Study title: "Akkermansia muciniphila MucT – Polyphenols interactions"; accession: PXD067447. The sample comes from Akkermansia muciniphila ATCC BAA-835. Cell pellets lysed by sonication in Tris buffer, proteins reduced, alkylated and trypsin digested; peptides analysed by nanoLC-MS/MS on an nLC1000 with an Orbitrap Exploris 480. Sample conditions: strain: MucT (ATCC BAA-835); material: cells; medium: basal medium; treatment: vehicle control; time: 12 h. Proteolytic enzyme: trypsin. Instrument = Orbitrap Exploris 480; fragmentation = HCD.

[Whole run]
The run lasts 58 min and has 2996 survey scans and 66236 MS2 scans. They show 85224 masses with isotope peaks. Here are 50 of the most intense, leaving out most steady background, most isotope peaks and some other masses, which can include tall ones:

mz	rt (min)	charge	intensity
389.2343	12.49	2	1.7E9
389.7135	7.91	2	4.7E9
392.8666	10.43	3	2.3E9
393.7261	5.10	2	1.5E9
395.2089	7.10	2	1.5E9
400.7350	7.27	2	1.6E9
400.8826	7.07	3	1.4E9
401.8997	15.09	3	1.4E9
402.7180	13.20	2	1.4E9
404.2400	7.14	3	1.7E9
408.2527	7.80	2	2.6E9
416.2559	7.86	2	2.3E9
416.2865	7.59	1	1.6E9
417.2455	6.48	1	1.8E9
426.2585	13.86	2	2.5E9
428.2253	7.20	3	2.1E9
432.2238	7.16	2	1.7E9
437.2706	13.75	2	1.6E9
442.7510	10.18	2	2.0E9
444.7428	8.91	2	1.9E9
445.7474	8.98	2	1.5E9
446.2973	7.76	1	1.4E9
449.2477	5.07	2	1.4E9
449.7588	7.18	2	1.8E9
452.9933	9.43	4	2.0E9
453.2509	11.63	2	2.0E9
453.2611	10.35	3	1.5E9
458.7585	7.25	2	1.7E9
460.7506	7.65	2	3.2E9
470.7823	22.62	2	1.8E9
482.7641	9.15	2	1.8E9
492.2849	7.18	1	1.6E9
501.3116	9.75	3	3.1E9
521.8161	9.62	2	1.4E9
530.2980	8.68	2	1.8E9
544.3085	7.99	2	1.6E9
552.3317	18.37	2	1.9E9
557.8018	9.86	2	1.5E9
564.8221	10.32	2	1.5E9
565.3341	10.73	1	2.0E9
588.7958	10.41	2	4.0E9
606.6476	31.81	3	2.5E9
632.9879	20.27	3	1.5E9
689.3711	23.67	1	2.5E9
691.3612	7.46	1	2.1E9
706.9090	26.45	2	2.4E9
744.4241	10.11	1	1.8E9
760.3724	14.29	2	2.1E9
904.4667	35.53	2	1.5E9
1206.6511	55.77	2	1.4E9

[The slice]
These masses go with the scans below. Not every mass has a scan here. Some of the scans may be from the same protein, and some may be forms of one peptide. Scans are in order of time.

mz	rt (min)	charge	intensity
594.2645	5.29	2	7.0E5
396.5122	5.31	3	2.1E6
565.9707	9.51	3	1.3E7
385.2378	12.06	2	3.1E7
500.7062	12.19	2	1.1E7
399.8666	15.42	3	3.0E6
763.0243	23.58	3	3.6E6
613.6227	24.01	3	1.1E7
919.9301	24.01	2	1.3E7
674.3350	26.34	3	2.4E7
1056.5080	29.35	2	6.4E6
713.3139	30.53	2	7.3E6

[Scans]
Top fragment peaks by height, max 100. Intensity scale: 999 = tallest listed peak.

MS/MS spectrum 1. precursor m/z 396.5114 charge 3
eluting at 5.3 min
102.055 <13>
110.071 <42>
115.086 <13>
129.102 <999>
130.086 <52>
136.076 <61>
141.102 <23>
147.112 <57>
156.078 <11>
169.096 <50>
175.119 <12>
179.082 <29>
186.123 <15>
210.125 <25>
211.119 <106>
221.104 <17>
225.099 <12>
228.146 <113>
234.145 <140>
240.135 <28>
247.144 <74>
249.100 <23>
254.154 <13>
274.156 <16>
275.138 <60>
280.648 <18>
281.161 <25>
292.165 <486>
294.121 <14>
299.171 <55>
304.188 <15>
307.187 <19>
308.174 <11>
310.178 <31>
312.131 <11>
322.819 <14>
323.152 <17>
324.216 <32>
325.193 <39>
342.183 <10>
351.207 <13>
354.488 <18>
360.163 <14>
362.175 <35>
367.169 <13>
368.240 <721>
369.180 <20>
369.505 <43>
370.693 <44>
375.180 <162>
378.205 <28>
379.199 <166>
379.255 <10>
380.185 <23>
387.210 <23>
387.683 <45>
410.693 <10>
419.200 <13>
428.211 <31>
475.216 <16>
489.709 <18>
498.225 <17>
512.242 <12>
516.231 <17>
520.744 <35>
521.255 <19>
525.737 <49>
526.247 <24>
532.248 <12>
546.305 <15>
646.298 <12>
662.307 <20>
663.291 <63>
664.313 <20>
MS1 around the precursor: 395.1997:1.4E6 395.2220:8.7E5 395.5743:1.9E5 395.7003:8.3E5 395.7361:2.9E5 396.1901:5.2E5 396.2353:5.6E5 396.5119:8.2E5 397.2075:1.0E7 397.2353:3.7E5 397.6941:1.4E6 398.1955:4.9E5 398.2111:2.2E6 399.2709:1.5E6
Candidate peptides:
1. M(ox)GQDGHDRGAK [90%]
Labelled peaks: H immonium (110.071); y1-H2O+ (129.102); y1-NH3+ (130.086); y1+ (147.112); y6++ (342.183); y7-NH3++ (362.175); y7++ (370.693); p-CH4SO+++ (375.180); y8-H2O++ (419.200); y8++ (428.211); y10-NH3++ (512.242); y10++ (520.744); y5+ (546.305)

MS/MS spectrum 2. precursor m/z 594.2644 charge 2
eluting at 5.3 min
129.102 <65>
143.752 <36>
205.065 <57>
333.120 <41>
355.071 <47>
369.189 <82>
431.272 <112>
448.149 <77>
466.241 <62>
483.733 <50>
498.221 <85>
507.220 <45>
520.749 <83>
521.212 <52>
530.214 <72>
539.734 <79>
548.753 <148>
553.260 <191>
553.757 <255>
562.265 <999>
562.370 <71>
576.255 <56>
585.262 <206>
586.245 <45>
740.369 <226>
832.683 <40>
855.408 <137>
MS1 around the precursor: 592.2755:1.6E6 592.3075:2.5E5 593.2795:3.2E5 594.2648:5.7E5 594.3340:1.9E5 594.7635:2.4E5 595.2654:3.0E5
Candidate peptides:
1. M(ox)GQDGHDRGAK [99%]
Labelled peaks: y1-H2O+ (129.102); b2+ (205.065); b3+ (333.120); y4+ (431.272); b4+ (448.149); y9-NH3++ (483.733); y10++ (520.749); b10++ (521.212); p-CH4SO++ (562.265); p-H2O++ (585.262); y7+ (740.369); y8+ (855.408)

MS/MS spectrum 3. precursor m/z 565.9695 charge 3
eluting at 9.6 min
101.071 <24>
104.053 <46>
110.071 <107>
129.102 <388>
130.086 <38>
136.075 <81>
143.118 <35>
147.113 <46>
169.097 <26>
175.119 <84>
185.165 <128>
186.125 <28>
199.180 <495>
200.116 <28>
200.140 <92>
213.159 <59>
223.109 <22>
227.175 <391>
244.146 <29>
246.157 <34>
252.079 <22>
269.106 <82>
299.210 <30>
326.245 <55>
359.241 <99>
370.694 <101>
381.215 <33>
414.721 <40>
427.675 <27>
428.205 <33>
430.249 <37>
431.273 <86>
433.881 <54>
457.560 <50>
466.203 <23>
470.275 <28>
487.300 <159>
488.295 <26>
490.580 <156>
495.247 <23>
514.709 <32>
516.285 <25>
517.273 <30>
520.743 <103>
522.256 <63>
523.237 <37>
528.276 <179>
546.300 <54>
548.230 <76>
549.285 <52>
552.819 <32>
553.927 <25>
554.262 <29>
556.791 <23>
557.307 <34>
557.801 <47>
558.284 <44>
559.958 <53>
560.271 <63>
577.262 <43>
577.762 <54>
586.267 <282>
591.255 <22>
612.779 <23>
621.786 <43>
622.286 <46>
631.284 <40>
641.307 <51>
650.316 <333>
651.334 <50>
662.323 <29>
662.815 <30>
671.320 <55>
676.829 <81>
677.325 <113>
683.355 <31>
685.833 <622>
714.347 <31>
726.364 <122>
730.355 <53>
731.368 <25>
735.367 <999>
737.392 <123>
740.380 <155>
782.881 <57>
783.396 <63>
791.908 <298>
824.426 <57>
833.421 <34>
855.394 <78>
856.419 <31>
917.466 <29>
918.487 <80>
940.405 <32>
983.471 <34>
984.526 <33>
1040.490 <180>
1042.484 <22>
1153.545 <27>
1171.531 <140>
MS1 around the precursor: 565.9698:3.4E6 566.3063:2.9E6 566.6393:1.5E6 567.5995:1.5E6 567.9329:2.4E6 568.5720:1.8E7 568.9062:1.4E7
Against scan 2, this peptide measures about 508.37 Da heavier. Shared peaks include that scan's y4+, y7+ and y10++.
Candidate peptides:
1. ILVAKMGQDGHDRGAK [99%]
Labelled peaks: Q immonium (101.071); M immonium (104.053); H immonium (110.071); y1-H2O+ (129.102); y1-NH3+ (130.086); y1+ (147.113); int(LV-CO) (185.165); a2+ (199.180); y2-H2O+ (200.140); int(LV) (213.159); b2+ (227.175); int(VAK) (299.210); b3+ (326.245); y7++ (370.694); y8++ (428.205); int(VAKM) (430.249); y4+ (431.273); y13+++ (457.560); y14+++ (490.580); y10++ (520.743); y15+++ (528.276); y5+ (546.300); y11-H2O++ (577.262); y11-H2O++ iso1 (577.762); y11++ (586.267); y12-H2O++ (641.307); y12++ (650.316); y13-H2O++ (676.829); y13-NH3++ (677.325); y6+ (683.355); y13++ (685.833); y14-H2O++ (726.364); b14-NH3++ (731.368); y14++ (735.367); y7+ (740.380); y15-NH3++ (783.396); y15++ (791.908); y9+ (983.471); y10+ (1040.490); y11+ (1171.531)
Another precursor seems to contribute: MHEKDSGSSSYQIAR (3+, m/z 565.93): y1+ (175.119); y2+ (246.157); b2+ (269.106); y3+ (359.241); y4+ (487.300); y6+ (737.392); y7+ (824.426)

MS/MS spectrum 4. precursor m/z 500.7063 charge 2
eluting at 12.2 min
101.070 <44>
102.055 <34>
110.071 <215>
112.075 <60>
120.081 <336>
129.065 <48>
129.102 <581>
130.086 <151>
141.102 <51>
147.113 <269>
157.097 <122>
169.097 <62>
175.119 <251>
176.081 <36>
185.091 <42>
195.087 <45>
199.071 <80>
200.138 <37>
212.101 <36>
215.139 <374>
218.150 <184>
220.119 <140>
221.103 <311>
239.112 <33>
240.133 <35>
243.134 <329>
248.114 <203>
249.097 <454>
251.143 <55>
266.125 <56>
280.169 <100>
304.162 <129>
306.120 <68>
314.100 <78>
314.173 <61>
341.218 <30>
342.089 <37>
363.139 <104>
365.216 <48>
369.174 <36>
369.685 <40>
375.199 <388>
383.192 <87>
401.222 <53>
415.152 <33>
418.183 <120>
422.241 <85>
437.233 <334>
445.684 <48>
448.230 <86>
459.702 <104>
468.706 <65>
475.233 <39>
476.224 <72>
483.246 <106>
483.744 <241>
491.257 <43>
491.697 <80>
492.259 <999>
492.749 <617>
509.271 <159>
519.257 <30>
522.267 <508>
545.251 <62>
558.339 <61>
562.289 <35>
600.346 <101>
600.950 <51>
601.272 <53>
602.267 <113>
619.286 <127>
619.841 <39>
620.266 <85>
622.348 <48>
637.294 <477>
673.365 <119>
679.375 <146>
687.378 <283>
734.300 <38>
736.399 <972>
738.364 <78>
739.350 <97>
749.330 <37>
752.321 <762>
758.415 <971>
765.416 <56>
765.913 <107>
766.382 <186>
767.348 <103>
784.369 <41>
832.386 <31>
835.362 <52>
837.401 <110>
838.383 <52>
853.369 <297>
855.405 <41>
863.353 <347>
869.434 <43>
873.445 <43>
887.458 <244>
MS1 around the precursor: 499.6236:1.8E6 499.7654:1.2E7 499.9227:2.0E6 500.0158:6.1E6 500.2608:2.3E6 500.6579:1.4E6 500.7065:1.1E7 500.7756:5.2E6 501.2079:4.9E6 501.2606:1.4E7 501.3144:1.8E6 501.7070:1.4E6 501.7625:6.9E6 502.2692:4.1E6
Candidate peptides:
1. M(ox)TDDFAER [99%]
Labelled peaks: E immonium (102.055); F immonium (120.081); y1+ (175.119); b2-CH4SO+ (185.091); y2+ (304.162); y3+ (375.199); y7-H2O++ (418.183); p-CH4SO++ (468.706); p-H2O++ (491.697); y4+ (522.267); y5-H2O+ (619.286); y5-NH3+ (620.266); y5+ (637.294); y6+ (752.321); y7-H2O+ (835.362); y7+ (853.369)
Another precursor seems to contribute: QHGGLSGFAK (2+, m/z 501.26): y1+ (147.113); y2+ (218.150); b2+ (266.125); y3+ (365.216); y4+ (422.241); y5+ (509.271); y7+ (679.375); y8+ (736.399); b8+ (784.369); b9+ (855.405)

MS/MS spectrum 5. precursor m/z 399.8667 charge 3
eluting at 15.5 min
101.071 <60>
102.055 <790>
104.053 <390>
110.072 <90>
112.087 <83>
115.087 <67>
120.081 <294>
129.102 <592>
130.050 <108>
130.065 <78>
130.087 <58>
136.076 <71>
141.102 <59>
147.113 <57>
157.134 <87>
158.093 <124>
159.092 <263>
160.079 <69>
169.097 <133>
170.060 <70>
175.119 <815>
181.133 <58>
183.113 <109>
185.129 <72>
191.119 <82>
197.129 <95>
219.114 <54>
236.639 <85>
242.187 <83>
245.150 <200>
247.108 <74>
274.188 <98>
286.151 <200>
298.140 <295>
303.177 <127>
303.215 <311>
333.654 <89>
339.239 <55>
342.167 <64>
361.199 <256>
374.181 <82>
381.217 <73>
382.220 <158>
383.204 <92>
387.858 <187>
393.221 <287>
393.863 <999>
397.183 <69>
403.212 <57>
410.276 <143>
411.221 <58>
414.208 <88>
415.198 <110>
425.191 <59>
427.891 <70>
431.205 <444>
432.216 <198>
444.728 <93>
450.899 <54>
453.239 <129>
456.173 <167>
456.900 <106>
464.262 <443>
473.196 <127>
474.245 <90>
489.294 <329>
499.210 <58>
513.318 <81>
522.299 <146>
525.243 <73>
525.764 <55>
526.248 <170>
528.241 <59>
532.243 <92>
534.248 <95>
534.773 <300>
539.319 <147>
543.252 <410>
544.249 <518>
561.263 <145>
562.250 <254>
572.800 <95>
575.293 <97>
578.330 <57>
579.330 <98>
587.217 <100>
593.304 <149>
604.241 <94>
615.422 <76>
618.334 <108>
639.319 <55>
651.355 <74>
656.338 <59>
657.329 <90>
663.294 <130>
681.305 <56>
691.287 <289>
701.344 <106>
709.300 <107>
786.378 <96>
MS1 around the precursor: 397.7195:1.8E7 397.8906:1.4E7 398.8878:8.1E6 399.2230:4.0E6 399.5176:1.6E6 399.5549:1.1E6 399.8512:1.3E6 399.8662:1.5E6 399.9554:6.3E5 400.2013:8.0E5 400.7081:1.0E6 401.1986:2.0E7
Candidate peptides:
1. EYRMEWKR [99%]
Labelled peaks: a1+ (102.055); M immonium (104.053); R-NH3 immonium (112.087); Y immonium (136.076); y1-NH3+ (158.093); W immonium (159.092); y1+ (175.119); y3-NH3++ (236.639); y3++ (245.150); y2+ (303.215); p-H2O+++ (393.863); b3-H2O+ (431.205); y6-NH3++ (444.728); y6++ (453.239); y3+ (489.294); y7-H2O++ (525.764); y7++ (534.773); b4-H2O+ (562.250); y4+ (618.334); a5+ (681.305); b5-H2O+ (691.287); b5+ (709.300)
Another precursor seems to contribute: KDDNMEAFAR (3+, m/z 399.52): y4+ (464.262); b4+ (473.196); y5+ (593.304); b5+ (604.241)

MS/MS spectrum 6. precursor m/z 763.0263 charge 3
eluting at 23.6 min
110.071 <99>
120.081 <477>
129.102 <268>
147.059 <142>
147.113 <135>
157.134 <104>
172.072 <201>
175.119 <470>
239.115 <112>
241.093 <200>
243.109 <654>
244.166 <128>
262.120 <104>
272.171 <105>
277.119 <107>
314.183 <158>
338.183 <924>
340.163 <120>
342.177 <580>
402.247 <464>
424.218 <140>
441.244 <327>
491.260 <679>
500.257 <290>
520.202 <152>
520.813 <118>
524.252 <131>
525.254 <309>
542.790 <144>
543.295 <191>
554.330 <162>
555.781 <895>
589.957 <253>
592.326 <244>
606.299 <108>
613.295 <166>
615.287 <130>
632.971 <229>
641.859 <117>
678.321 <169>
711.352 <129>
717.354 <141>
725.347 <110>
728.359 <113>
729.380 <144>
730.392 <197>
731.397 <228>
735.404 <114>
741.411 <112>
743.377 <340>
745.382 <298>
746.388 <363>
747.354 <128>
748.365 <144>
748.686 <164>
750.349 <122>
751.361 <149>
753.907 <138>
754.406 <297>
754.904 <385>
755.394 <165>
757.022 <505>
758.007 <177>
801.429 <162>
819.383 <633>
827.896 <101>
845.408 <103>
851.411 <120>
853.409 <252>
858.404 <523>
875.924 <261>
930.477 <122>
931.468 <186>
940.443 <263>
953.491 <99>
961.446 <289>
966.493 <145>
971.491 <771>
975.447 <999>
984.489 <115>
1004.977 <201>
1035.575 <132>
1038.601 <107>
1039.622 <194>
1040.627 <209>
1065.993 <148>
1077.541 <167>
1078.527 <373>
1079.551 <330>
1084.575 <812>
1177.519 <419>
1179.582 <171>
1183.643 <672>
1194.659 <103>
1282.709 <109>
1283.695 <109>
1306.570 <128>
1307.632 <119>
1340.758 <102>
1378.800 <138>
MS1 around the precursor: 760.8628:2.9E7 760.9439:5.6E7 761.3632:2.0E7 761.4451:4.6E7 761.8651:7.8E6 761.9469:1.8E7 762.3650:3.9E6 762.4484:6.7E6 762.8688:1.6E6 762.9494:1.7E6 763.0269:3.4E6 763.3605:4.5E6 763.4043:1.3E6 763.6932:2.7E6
Candidate peptides:
1. GGFEEIGSREDELTGSREYR [90%]
Labelled peaks: F immonium (120.081); y1+ (175.119); b3+ (262.120); y2+ (338.183); y8++ (491.260); b5+ (520.202); y9++ (555.781); y4-NH3+ (606.299); y10++ (613.295); b6-H2O+ (615.287); y12-NH3++ (747.354); y6-NH3+ (750.349); p-H2O+++ (757.022); y14-NH3++ (819.383); y14++ (827.896); y7-NH3+ (851.411); y15-NH3++ (875.924); y16-NH3++ (940.443); b18++ (975.447); y17-NH3++ (1004.977); b11+ (1177.519); b12+ (1306.570)

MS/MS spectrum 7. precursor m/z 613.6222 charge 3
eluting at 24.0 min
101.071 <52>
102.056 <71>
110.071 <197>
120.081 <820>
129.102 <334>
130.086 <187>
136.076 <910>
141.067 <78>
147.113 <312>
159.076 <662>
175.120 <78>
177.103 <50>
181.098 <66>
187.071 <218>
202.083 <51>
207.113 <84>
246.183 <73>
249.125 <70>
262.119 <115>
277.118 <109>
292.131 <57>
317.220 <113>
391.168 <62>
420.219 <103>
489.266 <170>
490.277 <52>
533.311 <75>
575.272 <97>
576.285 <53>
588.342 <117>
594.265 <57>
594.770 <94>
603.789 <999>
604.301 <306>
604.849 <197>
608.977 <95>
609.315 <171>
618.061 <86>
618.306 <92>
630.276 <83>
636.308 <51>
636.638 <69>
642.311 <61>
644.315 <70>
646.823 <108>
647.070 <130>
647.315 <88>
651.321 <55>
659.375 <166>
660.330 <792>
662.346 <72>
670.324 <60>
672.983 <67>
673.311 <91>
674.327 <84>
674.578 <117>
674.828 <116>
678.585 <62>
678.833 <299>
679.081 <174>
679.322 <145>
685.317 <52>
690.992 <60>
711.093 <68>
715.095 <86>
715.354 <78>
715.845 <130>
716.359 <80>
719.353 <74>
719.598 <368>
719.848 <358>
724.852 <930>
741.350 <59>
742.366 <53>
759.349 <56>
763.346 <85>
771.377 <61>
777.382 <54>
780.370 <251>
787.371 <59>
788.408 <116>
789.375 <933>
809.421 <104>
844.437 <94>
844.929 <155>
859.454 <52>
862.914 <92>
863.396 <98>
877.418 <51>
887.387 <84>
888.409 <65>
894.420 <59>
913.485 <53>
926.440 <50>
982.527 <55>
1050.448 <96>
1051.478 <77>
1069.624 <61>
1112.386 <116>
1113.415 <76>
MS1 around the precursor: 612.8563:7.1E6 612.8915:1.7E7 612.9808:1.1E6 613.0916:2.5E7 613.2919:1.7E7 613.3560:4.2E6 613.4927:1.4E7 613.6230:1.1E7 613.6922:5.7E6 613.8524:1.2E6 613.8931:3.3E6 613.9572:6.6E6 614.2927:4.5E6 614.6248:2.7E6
Relative to scan 6, the neutral mass is about 448.21 Da lighter. The peaks in common include that scan's b3+ and y1+. Shifted by that mass, divided by the ion's charge: scan 6's y14++ to 603.789 (y11++ here).
Candidate peptides:
1. GGFEEIGSREDELTGSR [99%]
Labelled peaks: E immonium (102.056); F immonium (120.081); y1+ (175.120); b3+ (262.119); b4+ (391.168); y4+ (420.219); y5+ (533.311); y10++ (575.272); y11++ (603.789); y12-H2O++ (651.321); y12++ (660.330); y6+ (662.346); y13-H2O++ (715.845); y13++ (724.852); y7-H2O+ (759.349); y7+ (777.382); y14-H2O++ (780.370); y14++ (789.375); y15++ (862.914); y8-H2O+ (888.409)
Another precursor seems to contribute: DAYQDSRDAVDHAADRTADKAEAVGDAVK (5+, m/z 612.89): y1+ (147.113); b2+ (187.071); y2+ (246.183); y3+ (317.220); y5+ (489.266); y7+ (659.375); y9+ (859.454)

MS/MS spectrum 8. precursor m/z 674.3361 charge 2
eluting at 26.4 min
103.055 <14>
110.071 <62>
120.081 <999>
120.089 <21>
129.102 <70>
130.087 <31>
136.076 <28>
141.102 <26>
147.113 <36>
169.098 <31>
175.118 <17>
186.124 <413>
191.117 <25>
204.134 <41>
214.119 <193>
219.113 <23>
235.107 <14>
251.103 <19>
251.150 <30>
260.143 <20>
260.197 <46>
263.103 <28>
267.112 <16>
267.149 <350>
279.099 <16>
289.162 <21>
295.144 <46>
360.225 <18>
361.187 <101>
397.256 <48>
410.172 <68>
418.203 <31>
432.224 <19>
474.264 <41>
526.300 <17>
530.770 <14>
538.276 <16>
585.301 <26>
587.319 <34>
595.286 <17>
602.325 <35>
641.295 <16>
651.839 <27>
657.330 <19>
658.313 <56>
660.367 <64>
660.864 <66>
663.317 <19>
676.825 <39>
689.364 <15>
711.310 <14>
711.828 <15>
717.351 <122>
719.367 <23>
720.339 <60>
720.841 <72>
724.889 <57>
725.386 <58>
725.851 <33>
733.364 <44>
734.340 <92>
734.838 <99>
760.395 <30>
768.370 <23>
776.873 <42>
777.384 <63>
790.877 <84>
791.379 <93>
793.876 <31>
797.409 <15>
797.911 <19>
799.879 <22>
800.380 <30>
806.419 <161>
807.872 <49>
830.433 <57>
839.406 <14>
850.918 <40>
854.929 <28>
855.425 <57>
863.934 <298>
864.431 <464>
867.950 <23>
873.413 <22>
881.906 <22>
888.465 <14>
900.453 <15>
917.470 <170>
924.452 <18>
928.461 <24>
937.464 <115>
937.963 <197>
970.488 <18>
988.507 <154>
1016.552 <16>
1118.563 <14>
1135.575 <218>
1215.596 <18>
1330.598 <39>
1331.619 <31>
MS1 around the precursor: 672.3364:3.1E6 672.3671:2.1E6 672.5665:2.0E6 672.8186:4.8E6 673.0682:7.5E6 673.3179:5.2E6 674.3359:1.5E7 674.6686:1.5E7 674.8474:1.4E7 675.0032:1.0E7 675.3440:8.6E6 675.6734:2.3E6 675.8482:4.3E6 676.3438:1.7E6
Candidate peptides: unassigned

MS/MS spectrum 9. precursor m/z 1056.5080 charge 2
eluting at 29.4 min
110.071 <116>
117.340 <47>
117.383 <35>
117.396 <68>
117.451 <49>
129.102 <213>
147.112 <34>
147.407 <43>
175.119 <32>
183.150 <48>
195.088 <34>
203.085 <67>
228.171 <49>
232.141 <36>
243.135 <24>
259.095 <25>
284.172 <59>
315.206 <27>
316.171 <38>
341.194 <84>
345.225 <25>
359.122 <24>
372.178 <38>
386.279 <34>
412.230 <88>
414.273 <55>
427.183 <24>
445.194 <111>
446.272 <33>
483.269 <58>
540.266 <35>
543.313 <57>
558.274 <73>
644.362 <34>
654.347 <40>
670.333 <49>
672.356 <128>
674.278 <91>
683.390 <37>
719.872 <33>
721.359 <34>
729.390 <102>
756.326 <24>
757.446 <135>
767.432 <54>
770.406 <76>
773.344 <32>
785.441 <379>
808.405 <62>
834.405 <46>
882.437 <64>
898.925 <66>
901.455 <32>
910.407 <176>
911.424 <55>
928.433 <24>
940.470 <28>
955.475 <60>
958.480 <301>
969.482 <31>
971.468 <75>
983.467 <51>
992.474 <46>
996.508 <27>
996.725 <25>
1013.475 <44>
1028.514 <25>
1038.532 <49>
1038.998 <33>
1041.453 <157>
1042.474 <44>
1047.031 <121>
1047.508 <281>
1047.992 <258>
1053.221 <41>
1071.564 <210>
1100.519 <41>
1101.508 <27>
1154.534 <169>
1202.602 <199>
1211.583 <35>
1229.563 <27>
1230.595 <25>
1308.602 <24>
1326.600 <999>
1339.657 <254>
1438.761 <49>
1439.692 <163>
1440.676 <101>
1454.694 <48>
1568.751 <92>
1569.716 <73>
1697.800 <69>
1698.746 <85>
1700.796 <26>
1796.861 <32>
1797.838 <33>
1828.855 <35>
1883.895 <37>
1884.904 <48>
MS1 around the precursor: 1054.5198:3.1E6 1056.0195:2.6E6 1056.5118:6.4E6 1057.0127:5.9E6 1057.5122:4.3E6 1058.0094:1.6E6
Candidate peptides:
1. MAIENDVHMIGMSSLAAGHK [99%]
Labelled peaks: H immonium (110.071); y1-H2O+ (129.102); y1+ (147.112); int(GH) (195.088); b2+ (203.085); int(IE) (243.135); y2+ (284.172); b3+ (316.171); y3+ (341.194); int(END) (359.122); y4+ (412.230); y5+ (483.269); y13++ (670.333); b6+ (674.278); y7+ (683.390); y14++ (719.872); b7-NH3+ (756.326); y8+ (770.406); b7+ (773.344); y16++ (834.405); y17++ (898.925); y9+ (901.455); b8+ (910.407); y10-H2O+ (940.470); y18++ (955.475); y10+ (958.480); b19++ (983.467); b9+ (1041.453); p-H2O++ (1047.508); p-NH3++ (1047.992); y11+ (1071.564); b10+ (1154.534); y12+ (1202.602); y13+ (1339.657); b16+ (1700.796); y17+ (1796.861); b18+ (1828.855)
Another precursor seems to contribute: KVSVEELPEEYSGSMTLGR (2+, m/z 1056.02): y1+ (175.119); b2+ (228.171); y2+ (232.141); y3+ (345.225); b4+ (414.273); y4+ (446.272); b5+ (543.313); b6+ (672.356); b7+ (785.441); y9+ (971.468); y12+ (1326.600); y13+ (1439.692)

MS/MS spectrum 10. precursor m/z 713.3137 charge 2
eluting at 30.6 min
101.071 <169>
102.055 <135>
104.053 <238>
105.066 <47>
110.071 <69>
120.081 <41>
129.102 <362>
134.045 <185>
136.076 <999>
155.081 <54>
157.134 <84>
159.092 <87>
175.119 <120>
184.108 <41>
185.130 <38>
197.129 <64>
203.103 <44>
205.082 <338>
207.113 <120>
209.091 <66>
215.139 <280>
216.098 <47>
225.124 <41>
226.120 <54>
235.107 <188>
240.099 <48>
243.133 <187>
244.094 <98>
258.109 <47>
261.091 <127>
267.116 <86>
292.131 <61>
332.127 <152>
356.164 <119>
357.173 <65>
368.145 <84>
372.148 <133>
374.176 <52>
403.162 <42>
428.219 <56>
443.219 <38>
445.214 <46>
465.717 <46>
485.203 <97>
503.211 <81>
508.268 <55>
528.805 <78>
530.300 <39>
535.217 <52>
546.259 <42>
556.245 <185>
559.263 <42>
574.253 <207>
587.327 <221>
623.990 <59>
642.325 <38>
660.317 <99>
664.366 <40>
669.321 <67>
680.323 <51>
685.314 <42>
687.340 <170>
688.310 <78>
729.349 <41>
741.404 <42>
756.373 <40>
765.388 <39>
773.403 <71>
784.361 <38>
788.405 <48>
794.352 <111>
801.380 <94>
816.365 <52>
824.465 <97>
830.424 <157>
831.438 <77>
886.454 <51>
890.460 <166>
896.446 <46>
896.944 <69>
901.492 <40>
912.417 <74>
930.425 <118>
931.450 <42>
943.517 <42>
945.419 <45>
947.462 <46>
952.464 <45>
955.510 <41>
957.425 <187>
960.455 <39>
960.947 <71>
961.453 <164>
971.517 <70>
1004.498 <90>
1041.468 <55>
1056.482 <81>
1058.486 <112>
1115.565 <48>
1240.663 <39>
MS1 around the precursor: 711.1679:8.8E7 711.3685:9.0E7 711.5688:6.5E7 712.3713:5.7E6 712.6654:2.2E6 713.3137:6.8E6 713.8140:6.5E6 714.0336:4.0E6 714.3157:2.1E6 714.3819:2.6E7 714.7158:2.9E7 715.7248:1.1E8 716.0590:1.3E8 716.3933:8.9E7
Candidate peptides:
1. EIMEALNEQYAD [99%]
Labelled peaks: Q immonium (101.071); a1+ (102.055); M immonium (104.053); y1+ (134.045); Y immonium (136.076); int(AL-CO) (157.134); int(AL) (185.130); y2+ (205.082); int(YA-CO) (207.113); a2+ (215.139); int(NE-CO) (216.098); b2-H2O+ (225.124); int(YA) (235.107); int(EQ-H2O) (240.099); b2+ (243.133); int(NE) (244.094); int(EQ) (258.109); int(ME) (261.091); int(QY) (292.131); int(MEA) (332.127); b3-H2O+ (356.164); y3+ (368.145); b3+ (374.176); int(IMEA) (445.214); b4-H2O+ (485.203); b4+ (503.211); int(NEQY) (535.217); a5+ (546.259); b5-H2O+ (556.245); b5+ (574.253); b6-H2O+ (669.321); b6+ (687.340); b7-NH3+ (784.361); b7+ (801.380); b8-H2O+ (912.417); b8+ (930.425); b9-NH3+ (1041.468); b9+ (1058.486)

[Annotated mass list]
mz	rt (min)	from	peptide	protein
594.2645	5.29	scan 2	M(ox)GQDGHDRGAK	methylmalonyl-CoA mutase (B2UNS8)
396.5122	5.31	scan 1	M(ox)GQDGHDRGAK	methylmalonyl-CoA mutase (B2UNS8)
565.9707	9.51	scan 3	ILVAKMGQDGHDRGAK	methylmalonyl-CoA mutase (B2UNS8)
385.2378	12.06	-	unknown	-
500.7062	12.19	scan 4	M(ox)TDDFAER	methylmalonyl-CoA mutase (B2UNS8)
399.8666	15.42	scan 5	EYRMEWKR	GCN5-related N-acetyltransferase (B2UNT7)
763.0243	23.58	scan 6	GGFEEIGSREDELTGSREYR	GCN5-related N-acetyltransferase (B2UNT7)
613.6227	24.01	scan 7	GGFEEIGSREDELTGSR	GCN5-related N-acetyltransferase (B2UNT7)
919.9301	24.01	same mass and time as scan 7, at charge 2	GGFEEIGSREDELTGSR	GCN5-related N-acetyltransferase (B2UNT7)
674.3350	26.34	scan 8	unknown	-
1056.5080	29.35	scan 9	MAIENDVHMIGMSSLAAGHK	methylmalonyl-CoA mutase (B2UNS8)
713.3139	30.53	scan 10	EIMEALNEQYAD	methylmalonyl-CoA mutase (B2UNS8)

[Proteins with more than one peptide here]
- Scans 1, 2, 3, 4, 9 and 10: 5 peptides of methylmalonyl-CoA mutase (Amuc_1983, B2UNS8). These scans cover residues 572-579, 586-601, 629-648 and 703-714 of its 714 residues.
- Scans 5, 6 and 7: 3 peptides of GCN5-related N-acetyltransferase (Amuc_0469, B2UNT7). These scans cover residues 120-144 of its 147 residues.